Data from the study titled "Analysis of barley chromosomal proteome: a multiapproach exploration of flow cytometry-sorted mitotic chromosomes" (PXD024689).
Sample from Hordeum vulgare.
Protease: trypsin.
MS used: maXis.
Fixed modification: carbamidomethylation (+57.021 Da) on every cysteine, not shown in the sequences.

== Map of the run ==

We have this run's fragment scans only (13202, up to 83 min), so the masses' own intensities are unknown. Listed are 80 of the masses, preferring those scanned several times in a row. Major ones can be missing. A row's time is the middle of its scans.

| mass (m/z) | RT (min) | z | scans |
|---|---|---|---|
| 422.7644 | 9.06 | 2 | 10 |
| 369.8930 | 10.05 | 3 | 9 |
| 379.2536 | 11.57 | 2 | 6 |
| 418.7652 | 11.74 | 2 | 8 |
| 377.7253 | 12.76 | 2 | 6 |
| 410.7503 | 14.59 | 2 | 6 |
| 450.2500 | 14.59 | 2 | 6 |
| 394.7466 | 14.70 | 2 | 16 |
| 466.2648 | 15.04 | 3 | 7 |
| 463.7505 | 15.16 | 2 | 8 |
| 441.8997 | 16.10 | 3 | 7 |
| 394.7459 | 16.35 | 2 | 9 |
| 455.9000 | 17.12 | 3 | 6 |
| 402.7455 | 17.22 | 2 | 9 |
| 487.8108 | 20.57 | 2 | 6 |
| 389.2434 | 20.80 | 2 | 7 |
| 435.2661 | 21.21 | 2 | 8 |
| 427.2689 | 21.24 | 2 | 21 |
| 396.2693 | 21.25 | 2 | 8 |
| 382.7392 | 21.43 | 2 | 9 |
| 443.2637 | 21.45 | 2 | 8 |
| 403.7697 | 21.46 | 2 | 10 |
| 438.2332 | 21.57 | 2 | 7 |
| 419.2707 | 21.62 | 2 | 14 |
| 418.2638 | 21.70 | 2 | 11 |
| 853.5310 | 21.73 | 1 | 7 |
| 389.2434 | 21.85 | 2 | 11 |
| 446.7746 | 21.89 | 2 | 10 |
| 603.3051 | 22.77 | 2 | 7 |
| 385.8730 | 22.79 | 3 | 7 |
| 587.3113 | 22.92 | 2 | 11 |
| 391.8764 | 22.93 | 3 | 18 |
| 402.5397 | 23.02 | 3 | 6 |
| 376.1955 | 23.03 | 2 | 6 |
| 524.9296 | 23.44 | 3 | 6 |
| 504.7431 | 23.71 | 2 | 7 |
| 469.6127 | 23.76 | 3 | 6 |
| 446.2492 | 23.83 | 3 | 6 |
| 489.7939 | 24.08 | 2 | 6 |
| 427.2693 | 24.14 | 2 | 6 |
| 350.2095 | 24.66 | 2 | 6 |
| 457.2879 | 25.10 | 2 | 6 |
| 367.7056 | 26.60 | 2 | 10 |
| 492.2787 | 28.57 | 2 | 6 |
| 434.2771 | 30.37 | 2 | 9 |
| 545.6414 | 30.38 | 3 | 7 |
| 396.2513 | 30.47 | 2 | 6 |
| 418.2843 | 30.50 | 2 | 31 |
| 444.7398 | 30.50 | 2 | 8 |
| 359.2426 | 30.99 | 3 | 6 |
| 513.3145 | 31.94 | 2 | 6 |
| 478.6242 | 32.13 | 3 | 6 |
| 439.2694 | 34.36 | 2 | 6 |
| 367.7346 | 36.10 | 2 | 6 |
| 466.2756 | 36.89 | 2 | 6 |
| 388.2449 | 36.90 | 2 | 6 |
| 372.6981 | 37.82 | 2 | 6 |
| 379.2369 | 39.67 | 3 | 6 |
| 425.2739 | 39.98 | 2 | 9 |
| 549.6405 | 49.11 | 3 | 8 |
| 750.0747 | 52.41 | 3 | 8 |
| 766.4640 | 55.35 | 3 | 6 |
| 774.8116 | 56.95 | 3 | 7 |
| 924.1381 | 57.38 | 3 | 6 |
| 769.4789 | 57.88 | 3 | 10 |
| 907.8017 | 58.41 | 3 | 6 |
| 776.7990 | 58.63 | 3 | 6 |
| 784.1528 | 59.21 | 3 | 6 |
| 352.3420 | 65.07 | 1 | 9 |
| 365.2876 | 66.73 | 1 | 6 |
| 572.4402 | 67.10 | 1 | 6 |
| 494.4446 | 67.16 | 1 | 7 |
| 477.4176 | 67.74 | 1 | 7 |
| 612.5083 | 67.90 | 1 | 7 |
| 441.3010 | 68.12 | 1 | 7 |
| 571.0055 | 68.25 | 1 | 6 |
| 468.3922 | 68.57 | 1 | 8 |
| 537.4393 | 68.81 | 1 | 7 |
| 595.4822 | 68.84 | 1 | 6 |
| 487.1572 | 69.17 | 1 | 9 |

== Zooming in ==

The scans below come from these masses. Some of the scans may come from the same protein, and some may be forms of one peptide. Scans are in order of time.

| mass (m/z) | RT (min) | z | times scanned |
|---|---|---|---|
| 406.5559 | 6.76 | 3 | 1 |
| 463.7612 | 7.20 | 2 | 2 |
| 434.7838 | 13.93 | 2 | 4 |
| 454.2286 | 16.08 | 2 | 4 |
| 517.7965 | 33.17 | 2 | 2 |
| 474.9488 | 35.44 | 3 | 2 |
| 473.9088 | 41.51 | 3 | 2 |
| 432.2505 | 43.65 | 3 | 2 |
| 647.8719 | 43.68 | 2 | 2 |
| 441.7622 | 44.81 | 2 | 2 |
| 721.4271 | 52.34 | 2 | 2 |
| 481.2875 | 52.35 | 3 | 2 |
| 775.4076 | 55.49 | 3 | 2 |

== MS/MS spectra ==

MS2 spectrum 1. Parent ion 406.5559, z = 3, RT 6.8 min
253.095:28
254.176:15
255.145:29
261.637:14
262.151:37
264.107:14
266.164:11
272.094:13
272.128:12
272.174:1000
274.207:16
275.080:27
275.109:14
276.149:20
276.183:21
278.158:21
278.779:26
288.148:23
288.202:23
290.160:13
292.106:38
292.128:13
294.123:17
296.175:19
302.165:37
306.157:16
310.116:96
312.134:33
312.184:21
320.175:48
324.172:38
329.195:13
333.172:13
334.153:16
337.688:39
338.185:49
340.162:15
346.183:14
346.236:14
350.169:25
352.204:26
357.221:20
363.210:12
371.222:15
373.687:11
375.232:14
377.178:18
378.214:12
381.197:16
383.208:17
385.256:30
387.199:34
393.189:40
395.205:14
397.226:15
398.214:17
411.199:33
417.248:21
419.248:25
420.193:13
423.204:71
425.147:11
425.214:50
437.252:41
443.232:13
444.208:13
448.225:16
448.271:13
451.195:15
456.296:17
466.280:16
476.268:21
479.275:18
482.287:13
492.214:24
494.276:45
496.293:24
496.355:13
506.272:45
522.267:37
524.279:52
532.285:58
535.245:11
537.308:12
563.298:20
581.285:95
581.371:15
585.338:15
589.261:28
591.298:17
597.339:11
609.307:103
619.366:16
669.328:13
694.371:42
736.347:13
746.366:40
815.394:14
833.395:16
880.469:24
Assigned peaks: 272.174 y2, 387.199 y3, 581.285 y5, 694.371 y6, 397.226 y7^2+, 880.469 y8, 338.185 b3, 425.214 b4, 524.279 b5, 522.267 b10^2+, 255.145 y2-NH3, 320.175 b3-H2O, 506.272 b5-H2O, 619.366 b6-H2O, 496.293 a5, 253.095 int HD, 294.123 int SHS-H2O, 306.157 int HSV-H2O, 310.116 int GHD, 312.134 int SHS, 324.172 int HSV, 411.199 int SHSV, 423.204 int LGHD, 437.252 int HSVL
Shortlist: {"LSHSVLGHDPR": "99%"}
Protein: Uncharacterized protein (LOC123412288, A0A287WSK3)

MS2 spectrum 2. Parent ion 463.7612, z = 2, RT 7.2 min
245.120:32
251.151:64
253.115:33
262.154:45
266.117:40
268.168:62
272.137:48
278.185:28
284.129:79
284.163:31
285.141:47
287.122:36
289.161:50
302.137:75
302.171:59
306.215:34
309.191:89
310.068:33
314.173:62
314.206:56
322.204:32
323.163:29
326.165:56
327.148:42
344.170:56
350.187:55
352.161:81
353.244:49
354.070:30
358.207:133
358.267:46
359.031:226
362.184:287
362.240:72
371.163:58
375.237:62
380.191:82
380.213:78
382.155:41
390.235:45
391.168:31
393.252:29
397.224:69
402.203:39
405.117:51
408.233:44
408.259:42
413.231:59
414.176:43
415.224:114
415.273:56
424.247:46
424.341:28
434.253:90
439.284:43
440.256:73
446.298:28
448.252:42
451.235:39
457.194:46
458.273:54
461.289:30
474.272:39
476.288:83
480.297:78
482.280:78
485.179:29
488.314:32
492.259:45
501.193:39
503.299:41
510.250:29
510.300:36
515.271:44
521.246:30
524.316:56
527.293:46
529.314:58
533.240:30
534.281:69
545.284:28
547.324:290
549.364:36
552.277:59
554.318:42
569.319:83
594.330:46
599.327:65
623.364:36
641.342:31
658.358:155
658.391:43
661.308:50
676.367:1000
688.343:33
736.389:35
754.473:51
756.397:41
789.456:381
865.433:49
Assigned peaks: 262.154 y2, 375.237 y3, 476.288 y4, 547.324 y5, 676.367 y6, 789.456 y7, 251.151 b2, 380.191 b3, 451.235 b4, 552.277 b5, 245.120 y2-NH3, 358.207 y3-NH3, 458.273 y4-H2O, 529.314 y5-H2O, 658.358 y6-H2O, 362.184 b3-H2O, 534.281 b5-H2O, 284.163 int TLS-H2O, 302.137 int EAT, 302.171 int TLS, 314.173 int IEA, 415.224 int IEAT
Shortlist: {"HIEATLSR": "99%"}
Protein: Predicted protein (LOC123395402, F2D5G5)

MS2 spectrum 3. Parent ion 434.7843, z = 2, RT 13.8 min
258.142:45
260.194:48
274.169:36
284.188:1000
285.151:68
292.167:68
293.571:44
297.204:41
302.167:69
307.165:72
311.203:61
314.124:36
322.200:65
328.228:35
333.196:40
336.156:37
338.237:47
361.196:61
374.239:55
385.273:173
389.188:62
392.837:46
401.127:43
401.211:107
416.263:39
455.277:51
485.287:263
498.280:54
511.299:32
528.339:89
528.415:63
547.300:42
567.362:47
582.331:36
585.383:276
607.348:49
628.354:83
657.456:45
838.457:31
Assigned peaks: -
Shortlist: not identified

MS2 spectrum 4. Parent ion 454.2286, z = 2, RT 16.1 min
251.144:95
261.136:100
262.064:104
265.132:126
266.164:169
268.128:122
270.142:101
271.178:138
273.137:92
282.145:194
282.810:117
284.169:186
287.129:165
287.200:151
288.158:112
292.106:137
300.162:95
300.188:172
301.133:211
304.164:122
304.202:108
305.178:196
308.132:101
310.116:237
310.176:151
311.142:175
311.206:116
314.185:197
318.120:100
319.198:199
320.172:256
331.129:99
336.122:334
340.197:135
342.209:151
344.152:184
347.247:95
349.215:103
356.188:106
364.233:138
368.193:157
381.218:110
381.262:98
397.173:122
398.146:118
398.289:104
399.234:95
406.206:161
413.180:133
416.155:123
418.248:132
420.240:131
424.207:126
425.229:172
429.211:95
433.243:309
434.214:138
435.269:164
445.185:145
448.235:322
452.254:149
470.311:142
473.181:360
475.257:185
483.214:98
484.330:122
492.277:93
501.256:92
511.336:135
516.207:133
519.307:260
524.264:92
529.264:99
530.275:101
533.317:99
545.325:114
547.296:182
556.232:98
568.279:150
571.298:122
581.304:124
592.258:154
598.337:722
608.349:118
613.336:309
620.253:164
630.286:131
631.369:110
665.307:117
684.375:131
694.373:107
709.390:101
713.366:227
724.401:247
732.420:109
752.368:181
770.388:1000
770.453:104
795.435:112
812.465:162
Assigned peaks: 435.269 y3, 598.337 y4, 713.366 y5, 770.388 y6, 310.116 b3, 473.181 b4, 620.253 b5, 271.178 y2-NH3, 418.248 y3-NH3, 292.106 b3-H2O, 445.185 a4, 592.258 a5, 336.122 int GDY
Shortlist: {"HGDYFLR": "98%"}
Protein: Eukaryotic translation initiation factor 3 subunit L (LOC123443248, A0A8I7B532)

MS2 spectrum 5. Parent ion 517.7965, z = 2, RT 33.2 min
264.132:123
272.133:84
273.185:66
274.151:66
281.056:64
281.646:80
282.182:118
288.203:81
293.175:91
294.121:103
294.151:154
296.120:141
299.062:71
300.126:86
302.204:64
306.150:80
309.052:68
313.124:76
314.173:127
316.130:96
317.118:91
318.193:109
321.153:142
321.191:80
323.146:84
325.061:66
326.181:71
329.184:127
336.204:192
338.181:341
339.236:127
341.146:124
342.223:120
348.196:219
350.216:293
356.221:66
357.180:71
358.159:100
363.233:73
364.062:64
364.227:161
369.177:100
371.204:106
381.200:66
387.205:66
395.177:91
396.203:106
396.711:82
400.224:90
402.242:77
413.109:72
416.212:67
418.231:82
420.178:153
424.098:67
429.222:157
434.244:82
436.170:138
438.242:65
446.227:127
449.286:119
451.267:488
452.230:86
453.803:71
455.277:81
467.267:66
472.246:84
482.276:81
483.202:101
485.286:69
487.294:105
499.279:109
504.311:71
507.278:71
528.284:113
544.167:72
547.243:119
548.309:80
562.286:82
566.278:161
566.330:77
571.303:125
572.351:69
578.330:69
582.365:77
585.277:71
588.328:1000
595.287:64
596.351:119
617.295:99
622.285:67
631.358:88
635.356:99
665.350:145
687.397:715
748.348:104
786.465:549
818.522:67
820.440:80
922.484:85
Assigned peaks: 338.181 y2, 451.267 y3, 588.328 y4, 687.397 y5, 786.465 y6, 467.267 y7^2+, 348.196 b3, 321.153 y2-NH3, 434.244 y3-NH3, 571.303 y4-NH3, 336.204 int VVH, 449.286 int VVHL
Shortlist: {"TFVVHLYR": "99%"}
Protein: Eukaryotic translation initiation factor 3 subunit L (LOC123443248, A0A8I7B532)

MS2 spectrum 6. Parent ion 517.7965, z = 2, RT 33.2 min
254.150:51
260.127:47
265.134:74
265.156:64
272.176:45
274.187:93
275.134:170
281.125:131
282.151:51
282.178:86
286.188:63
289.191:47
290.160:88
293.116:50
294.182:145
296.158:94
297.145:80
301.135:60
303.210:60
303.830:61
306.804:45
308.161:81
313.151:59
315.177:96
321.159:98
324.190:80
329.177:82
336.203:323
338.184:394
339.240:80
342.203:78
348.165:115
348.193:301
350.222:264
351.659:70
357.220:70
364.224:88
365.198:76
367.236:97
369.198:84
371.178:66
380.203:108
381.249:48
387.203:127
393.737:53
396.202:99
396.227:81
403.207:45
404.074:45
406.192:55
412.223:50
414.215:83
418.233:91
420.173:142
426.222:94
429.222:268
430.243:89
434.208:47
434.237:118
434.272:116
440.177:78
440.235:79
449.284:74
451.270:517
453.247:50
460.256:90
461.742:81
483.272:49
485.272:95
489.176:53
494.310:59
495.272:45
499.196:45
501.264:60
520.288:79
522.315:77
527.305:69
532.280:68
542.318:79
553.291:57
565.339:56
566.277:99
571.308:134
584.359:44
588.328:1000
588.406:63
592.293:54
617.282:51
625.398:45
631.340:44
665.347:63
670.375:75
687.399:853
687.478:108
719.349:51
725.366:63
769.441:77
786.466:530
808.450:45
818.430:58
The same precursor as scan 5 and at about the same time. Recurring here: scan 5's b3, y2, y3, y4, y5 and y6.
Assigned peaks: 338.184 y2, 451.270 y3, 588.328 y4, 687.399 y5, 786.466 y6, 393.737 y6^2+, 348.193 b3, 321.159 y2-NH3, 434.237 y3-NH3, 571.308 y4-NH3, 670.375 y5-NH3, 769.441 y6-NH3, 336.203 int VVH, 350.222 int VHL, 414.215 int HLY, 483.272 int FVVH
Shortlist: {"TFVVHLYR": "99%"}
Protein: Eukaryotic translation initiation factor 3 subunit L (LOC123443248, A0A8I7B532)

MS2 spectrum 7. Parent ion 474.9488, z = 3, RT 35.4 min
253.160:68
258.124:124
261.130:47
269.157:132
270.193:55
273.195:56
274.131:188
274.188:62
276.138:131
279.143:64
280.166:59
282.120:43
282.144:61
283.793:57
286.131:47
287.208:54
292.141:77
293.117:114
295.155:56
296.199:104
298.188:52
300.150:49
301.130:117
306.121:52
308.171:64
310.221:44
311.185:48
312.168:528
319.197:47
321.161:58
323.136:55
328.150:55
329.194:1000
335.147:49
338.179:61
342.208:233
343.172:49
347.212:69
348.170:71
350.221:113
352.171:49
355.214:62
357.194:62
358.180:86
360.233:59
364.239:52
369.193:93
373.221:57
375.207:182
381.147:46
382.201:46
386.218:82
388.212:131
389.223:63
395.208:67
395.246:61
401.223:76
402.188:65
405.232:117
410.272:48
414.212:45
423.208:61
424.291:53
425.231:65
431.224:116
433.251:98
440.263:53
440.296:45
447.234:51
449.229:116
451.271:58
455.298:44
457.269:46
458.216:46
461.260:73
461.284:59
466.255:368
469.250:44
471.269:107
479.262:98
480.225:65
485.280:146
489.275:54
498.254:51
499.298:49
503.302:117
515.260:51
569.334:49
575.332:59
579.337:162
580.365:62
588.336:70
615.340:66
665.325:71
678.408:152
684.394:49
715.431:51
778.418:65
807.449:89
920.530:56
Assigned peaks: 329.194 y3, 466.255 y4, 579.337 y5, 678.408 y6, 807.449 y7, 920.530 y8, 503.302 b4, 373.221 b6^2+, 311.185 y3-H2O, 312.168 y3-NH3, 449.229 y4-NH3, 575.332 y10-NH3^2+, 386.218 b3-H2O, 485.280 b4-H2O, 292.141 int HPG, 350.221 int VIH, 360.233 int FVL, 375.207 int QFV, 479.262 int EVIH, 489.275 int FVLE
Shortlist: {"KQFVLEVIHPGR": "99%"}
Protein: 40S ribosomal protein S24 (F2D510)

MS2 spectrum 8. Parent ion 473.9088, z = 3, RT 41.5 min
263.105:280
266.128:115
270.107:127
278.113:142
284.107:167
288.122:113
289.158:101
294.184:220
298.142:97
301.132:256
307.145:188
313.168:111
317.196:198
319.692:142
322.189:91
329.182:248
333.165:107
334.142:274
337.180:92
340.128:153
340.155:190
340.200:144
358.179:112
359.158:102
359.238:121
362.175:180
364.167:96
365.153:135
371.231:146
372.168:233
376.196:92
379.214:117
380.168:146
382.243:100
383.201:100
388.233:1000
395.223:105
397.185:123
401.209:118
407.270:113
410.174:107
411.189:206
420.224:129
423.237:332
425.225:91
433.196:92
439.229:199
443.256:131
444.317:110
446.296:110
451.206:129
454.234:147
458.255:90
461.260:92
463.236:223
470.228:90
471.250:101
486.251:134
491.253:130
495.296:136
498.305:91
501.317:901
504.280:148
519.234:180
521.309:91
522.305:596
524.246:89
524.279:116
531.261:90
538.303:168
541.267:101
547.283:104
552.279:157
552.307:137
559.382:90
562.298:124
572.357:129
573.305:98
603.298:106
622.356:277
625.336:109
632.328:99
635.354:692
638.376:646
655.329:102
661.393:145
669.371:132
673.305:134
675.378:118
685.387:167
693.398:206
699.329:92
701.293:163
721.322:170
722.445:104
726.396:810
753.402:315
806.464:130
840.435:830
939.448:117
Assigned peaks: 317.196 y3, 388.233 y4, 501.317 y5, 638.376 y6, 319.692 y6^2+, 753.402 y7, 840.435 y8, 334.142 b3, 322.189 int HLA, 340.128 int SDH, 362.175 int DFV, 410.174 int FDF
Shortlist: {"AFDFVSDHLAAAR": "99%"}
Protein: VHS domain-containing protein (LOC123443267, A0A8I6XCR3)

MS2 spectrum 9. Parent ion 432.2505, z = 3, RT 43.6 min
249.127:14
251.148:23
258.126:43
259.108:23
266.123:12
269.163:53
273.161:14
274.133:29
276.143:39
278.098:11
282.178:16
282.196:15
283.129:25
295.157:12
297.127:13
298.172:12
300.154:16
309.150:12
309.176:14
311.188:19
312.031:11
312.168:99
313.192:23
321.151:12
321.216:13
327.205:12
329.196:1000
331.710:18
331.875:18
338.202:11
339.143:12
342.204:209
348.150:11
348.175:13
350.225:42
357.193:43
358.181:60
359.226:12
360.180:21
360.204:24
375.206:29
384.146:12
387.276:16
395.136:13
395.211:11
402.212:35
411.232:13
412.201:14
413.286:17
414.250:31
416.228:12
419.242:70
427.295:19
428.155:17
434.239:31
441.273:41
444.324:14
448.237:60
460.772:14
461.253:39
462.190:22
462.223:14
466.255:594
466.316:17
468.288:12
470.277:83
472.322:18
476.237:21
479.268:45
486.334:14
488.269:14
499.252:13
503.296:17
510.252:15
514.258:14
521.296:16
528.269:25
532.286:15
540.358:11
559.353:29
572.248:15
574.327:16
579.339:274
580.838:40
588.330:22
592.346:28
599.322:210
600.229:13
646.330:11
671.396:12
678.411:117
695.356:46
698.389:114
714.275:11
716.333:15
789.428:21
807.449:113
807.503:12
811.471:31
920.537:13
Relative to scan 7, this peptide measures about 128.09 Da lighter. Shared peaks include scan 7's y3, y4, y5, y6, y7 and y8. Moved by the same mass: scan 7's b4 to 375.206 (b3 here).
Assigned peaks: 329.196 y3, 466.255 y4, 579.339 y5, 678.411 y6, 807.449 y7, 920.537 y8, 460.772 y8^2+, 375.206 b3, 312.168 y3-NH3, 258.126 b2-H2O, 259.108 b2-NH3, 357.193 b3-H2O, 358.181 b3-NH3, 470.277 b4-H2O, 599.322 b5-H2O, 698.389 b6-H2O, 811.471 b7-H2O, 342.204 int VLE, 441.273 int VLEV, 479.268 int EVIH
Shortlist: {"QFVLEVIHPGR": "99%"}
Protein: 40S ribosomal protein S24 (F2D510)

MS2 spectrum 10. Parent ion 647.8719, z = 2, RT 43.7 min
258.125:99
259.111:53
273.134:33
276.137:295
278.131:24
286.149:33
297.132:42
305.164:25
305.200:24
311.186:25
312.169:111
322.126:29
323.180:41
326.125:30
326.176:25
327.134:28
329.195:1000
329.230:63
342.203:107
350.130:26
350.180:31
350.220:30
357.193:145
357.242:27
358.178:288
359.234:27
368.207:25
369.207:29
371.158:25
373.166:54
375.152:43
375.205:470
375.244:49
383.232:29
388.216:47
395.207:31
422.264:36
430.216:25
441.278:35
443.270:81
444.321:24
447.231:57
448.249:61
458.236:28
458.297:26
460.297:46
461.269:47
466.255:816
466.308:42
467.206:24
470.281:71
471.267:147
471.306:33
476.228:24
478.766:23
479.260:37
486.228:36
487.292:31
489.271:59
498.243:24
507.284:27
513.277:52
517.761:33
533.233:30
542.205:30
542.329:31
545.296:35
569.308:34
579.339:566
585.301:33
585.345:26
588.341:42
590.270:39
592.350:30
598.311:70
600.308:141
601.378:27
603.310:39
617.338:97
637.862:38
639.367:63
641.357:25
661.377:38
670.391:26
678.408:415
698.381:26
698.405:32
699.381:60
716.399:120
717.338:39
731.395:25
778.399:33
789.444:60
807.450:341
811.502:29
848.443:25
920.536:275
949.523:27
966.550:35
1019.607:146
Same neutral mass as scan 9, in a different charge state and at about the same time. Shared peaks include that scan's b3, y3, y4, y5, y6, y7 and y8.
Assigned peaks: 329.195 y3, 466.255 y4, 579.339 y5, 678.408 y6, 807.450 y7, 920.536 y8, 1019.607 y9, 276.137 b2, 375.205 b3, 617.338 b5, 716.399 b6, 966.550 b8, 311.186 y3-H2O, 312.169 y3-NH3, 661.377 y6-NH3, 789.444 y7-H2O, 258.125 b2-H2O, 259.111 b2-NH3, 357.193 b3-H2O, 358.178 b3-NH3, 470.281 b4-H2O, 471.267 b4-NH3, 600.308 b5-NH3, 699.381 b6-NH3, 949.523 b8-NH3, 342.203 int VLE, 350.220 int VIH, 479.260 int EVIH, 489.271 int FVLE
Shortlist: {"QFVLEVIHPGR": "99%"}
Protein: 40S ribosomal protein S24 (F2D510)

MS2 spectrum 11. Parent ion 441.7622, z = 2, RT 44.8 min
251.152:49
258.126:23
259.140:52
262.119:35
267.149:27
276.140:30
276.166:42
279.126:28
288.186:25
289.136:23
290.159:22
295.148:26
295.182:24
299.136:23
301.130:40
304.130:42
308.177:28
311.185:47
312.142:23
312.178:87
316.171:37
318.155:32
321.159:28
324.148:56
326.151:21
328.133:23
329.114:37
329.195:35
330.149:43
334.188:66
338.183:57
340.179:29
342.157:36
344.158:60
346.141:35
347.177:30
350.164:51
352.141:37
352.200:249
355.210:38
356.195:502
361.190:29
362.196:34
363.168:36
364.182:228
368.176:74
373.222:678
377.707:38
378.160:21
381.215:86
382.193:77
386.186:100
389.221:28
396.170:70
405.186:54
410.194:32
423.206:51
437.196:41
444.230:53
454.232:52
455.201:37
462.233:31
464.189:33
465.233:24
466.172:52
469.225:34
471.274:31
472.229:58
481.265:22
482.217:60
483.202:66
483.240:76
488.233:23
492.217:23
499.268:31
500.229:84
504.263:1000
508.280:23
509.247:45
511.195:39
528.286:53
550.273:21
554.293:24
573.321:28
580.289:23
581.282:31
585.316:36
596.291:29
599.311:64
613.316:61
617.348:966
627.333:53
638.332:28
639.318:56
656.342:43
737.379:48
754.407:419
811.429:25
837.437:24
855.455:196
Assigned peaks: -
Shortlist: none found

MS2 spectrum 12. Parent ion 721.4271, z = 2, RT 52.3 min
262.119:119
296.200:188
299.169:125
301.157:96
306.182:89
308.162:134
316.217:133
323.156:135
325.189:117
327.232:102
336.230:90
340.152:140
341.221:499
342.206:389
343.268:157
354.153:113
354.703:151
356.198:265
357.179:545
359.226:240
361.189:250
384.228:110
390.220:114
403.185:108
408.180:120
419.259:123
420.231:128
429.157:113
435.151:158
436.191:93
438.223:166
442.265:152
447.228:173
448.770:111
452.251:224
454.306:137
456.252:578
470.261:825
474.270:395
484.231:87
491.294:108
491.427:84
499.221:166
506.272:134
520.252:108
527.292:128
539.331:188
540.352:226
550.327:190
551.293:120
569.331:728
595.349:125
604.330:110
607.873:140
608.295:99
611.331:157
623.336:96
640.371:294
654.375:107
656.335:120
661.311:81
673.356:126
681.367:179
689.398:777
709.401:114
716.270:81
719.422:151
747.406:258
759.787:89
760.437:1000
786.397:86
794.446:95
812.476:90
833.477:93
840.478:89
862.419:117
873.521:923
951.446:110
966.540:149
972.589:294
Assigned peaks: 361.189 y3, 474.270 y4, 689.398 y6, 760.437 y7, 873.521 y8, 972.589 y9, 342.206 b3, 470.261 b4, 569.331 b5, 840.478 b8, 452.251 b4-H2O, 442.265 a4, 341.221 int LQV, 357.179 int DLQ, 454.306 int LQVL
Shortlist: {"IDLQVLASKLEGR": "99%"}
Protein: Transcription elongation factor SPT5 (LOC123410926, A0A8I6Z0N7)

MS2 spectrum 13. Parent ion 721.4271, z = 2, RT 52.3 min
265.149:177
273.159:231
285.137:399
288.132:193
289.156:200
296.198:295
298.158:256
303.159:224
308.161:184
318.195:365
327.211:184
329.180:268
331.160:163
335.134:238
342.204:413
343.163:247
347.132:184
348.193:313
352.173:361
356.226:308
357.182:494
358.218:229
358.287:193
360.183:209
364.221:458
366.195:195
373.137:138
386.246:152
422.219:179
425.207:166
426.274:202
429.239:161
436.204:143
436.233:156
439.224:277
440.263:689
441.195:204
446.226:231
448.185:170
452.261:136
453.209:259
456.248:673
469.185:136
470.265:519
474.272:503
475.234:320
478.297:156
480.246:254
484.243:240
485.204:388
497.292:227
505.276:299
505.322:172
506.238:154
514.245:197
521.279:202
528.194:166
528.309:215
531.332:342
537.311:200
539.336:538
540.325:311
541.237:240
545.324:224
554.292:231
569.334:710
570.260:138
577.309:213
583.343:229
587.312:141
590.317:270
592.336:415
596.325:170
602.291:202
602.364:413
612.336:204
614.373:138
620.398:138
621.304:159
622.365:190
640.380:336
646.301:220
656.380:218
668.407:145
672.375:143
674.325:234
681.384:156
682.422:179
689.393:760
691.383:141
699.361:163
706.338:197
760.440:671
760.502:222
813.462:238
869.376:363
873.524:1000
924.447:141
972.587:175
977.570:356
Same precursor as scan 12 and at about the same time. Recurring here: scan 12's b3, b4, b5, y4, y6, y7, y8 and y9.
Assigned peaks: 474.272 y4, 602.364 y5, 689.393 y6, 760.440 y7, 873.524 y8, 972.587 y9, 342.204 b3, 470.265 b4, 569.334 b5, 682.422 b6, 672.375 y6-NH3, 656.380 y12-NH3^2+, 452.261 b4-H2O, 357.182 int DLQ, 456.248 int DLQV
Shortlist: {"IDLQVLASKLEGR": "99%"}
Protein: Transcription elongation factor SPT5 (LOC123410926, A0A8I6Z0N7)

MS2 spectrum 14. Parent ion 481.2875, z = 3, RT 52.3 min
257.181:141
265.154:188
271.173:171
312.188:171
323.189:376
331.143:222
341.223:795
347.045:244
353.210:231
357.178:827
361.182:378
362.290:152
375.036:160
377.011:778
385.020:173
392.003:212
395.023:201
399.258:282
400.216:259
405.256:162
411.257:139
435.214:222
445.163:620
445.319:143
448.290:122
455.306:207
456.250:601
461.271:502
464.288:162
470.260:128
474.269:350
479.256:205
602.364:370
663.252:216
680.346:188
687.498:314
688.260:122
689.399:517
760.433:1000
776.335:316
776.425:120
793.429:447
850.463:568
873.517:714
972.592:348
The same neutral mass as scan 12, in a different charge state and at about the same time. Shared peaks include that scan's b4, y3, y4, y6, y7, y8 and y9.
Assigned peaks: 361.182 y3, 474.269 y4, 602.364 y5, 689.399 y6, 760.433 y7, 873.517 y8, 972.592 y9, 470.260 b4, 456.250 y4-H2O, 357.178 int DLQ
Shortlist: {"IDLQVLASKLEGR": "98%"}
Protein: Transcription elongation factor SPT5 (LOC123410926, A0A8I6Z0N7)

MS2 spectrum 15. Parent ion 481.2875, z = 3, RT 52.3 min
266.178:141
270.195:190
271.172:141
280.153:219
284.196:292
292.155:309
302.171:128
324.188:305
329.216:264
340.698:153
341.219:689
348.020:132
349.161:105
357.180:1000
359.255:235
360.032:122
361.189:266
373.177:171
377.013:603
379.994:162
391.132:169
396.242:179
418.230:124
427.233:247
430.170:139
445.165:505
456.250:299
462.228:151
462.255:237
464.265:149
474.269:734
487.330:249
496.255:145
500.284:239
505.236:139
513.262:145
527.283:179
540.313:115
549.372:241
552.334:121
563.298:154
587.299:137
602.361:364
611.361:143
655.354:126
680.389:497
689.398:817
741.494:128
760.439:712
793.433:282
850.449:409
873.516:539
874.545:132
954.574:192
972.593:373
Same precursor as scan 14 and at about the same time. Recurring here: scan 14's y3, y4, y5, y6, y7, y8 and y9.
Assigned peaks: 361.189 y3, 474.269 y4, 602.361 y5, 689.398 y6, 760.439 y7, 873.516 y8, 972.593 y9, 456.250 y4-H2O, 954.574 y9-H2O, 324.188 b3-H2O, 341.219 int LQV, 357.180 int DLQ
Shortlist: {"IDLQVLASKLEGR": "98%"}
Protein: Transcription elongation factor SPT5 (LOC123410926, A0A8I6Z0N7)

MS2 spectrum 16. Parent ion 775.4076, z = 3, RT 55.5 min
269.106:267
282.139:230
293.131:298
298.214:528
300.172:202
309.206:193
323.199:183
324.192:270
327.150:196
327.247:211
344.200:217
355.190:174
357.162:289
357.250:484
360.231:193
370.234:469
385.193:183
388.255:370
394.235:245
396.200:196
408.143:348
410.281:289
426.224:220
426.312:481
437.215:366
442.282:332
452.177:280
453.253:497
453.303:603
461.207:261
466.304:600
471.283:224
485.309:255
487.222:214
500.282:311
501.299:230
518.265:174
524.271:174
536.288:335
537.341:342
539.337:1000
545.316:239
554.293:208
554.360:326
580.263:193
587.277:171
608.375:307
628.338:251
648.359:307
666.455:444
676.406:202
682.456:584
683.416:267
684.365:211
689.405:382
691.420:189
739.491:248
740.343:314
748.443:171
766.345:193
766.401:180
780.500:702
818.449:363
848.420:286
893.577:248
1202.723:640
Assigned peaks: -
Shortlist: unassigned

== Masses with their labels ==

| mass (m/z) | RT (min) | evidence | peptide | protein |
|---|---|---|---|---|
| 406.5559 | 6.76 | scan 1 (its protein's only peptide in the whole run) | LSHSVLGHDPR | Uncharacterized protein (A0A287WSK3) (rests on one peptide) |
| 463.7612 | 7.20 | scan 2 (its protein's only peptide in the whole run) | HIEATLSR | Predicted protein (F2D5G5) (rests on one peptide) |
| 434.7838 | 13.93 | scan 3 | no label | - |
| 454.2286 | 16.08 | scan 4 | HGDYFLR | Eukaryotic translation initiation factor 3 subunit L (A0A8I7B532) |
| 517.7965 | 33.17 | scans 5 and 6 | TFVVHLYR | Eukaryotic translation initiation factor 3 subunit L (A0A8I7B532) |
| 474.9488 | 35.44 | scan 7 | KQFVLEVIHPGR | 40S ribosomal protein S24 (F2D510) |
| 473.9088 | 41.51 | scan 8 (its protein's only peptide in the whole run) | AFDFVSDHLAAAR | VHS domain-containing protein (A0A8I6XCR3) (rests on one peptide) |
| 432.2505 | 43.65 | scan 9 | QFVLEVIHPGR | 40S ribosomal protein S24 (F2D510) |
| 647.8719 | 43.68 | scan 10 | QFVLEVIHPGR | 40S ribosomal protein S24 (F2D510) |
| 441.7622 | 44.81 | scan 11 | no label | - |
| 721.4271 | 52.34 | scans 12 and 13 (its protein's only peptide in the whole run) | IDLQVLASKLEGR | Transcription elongation factor SPT5 (A0A8I6Z0N7) (rests on one peptide) |
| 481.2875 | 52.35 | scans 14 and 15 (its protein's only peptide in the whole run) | IDLQVLASKLEGR | Transcription elongation factor SPT5 (A0A8I6Z0N7) (rests on one peptide) |
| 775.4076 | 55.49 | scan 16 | no label | - |

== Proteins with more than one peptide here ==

- Scans 4, 5 and 6: 2 peptides of Eukaryotic translation initiation factor 3 subunit L (LOC123443248, A0A8I7B532). These scans cover residues 36-43 and 498-504 of its 522 residues.
- Scans 7, 9 and 10: 2 peptides of 40S ribosomal protein S24 (F2D510). These scans cover residues 26-37 of its 137 residues.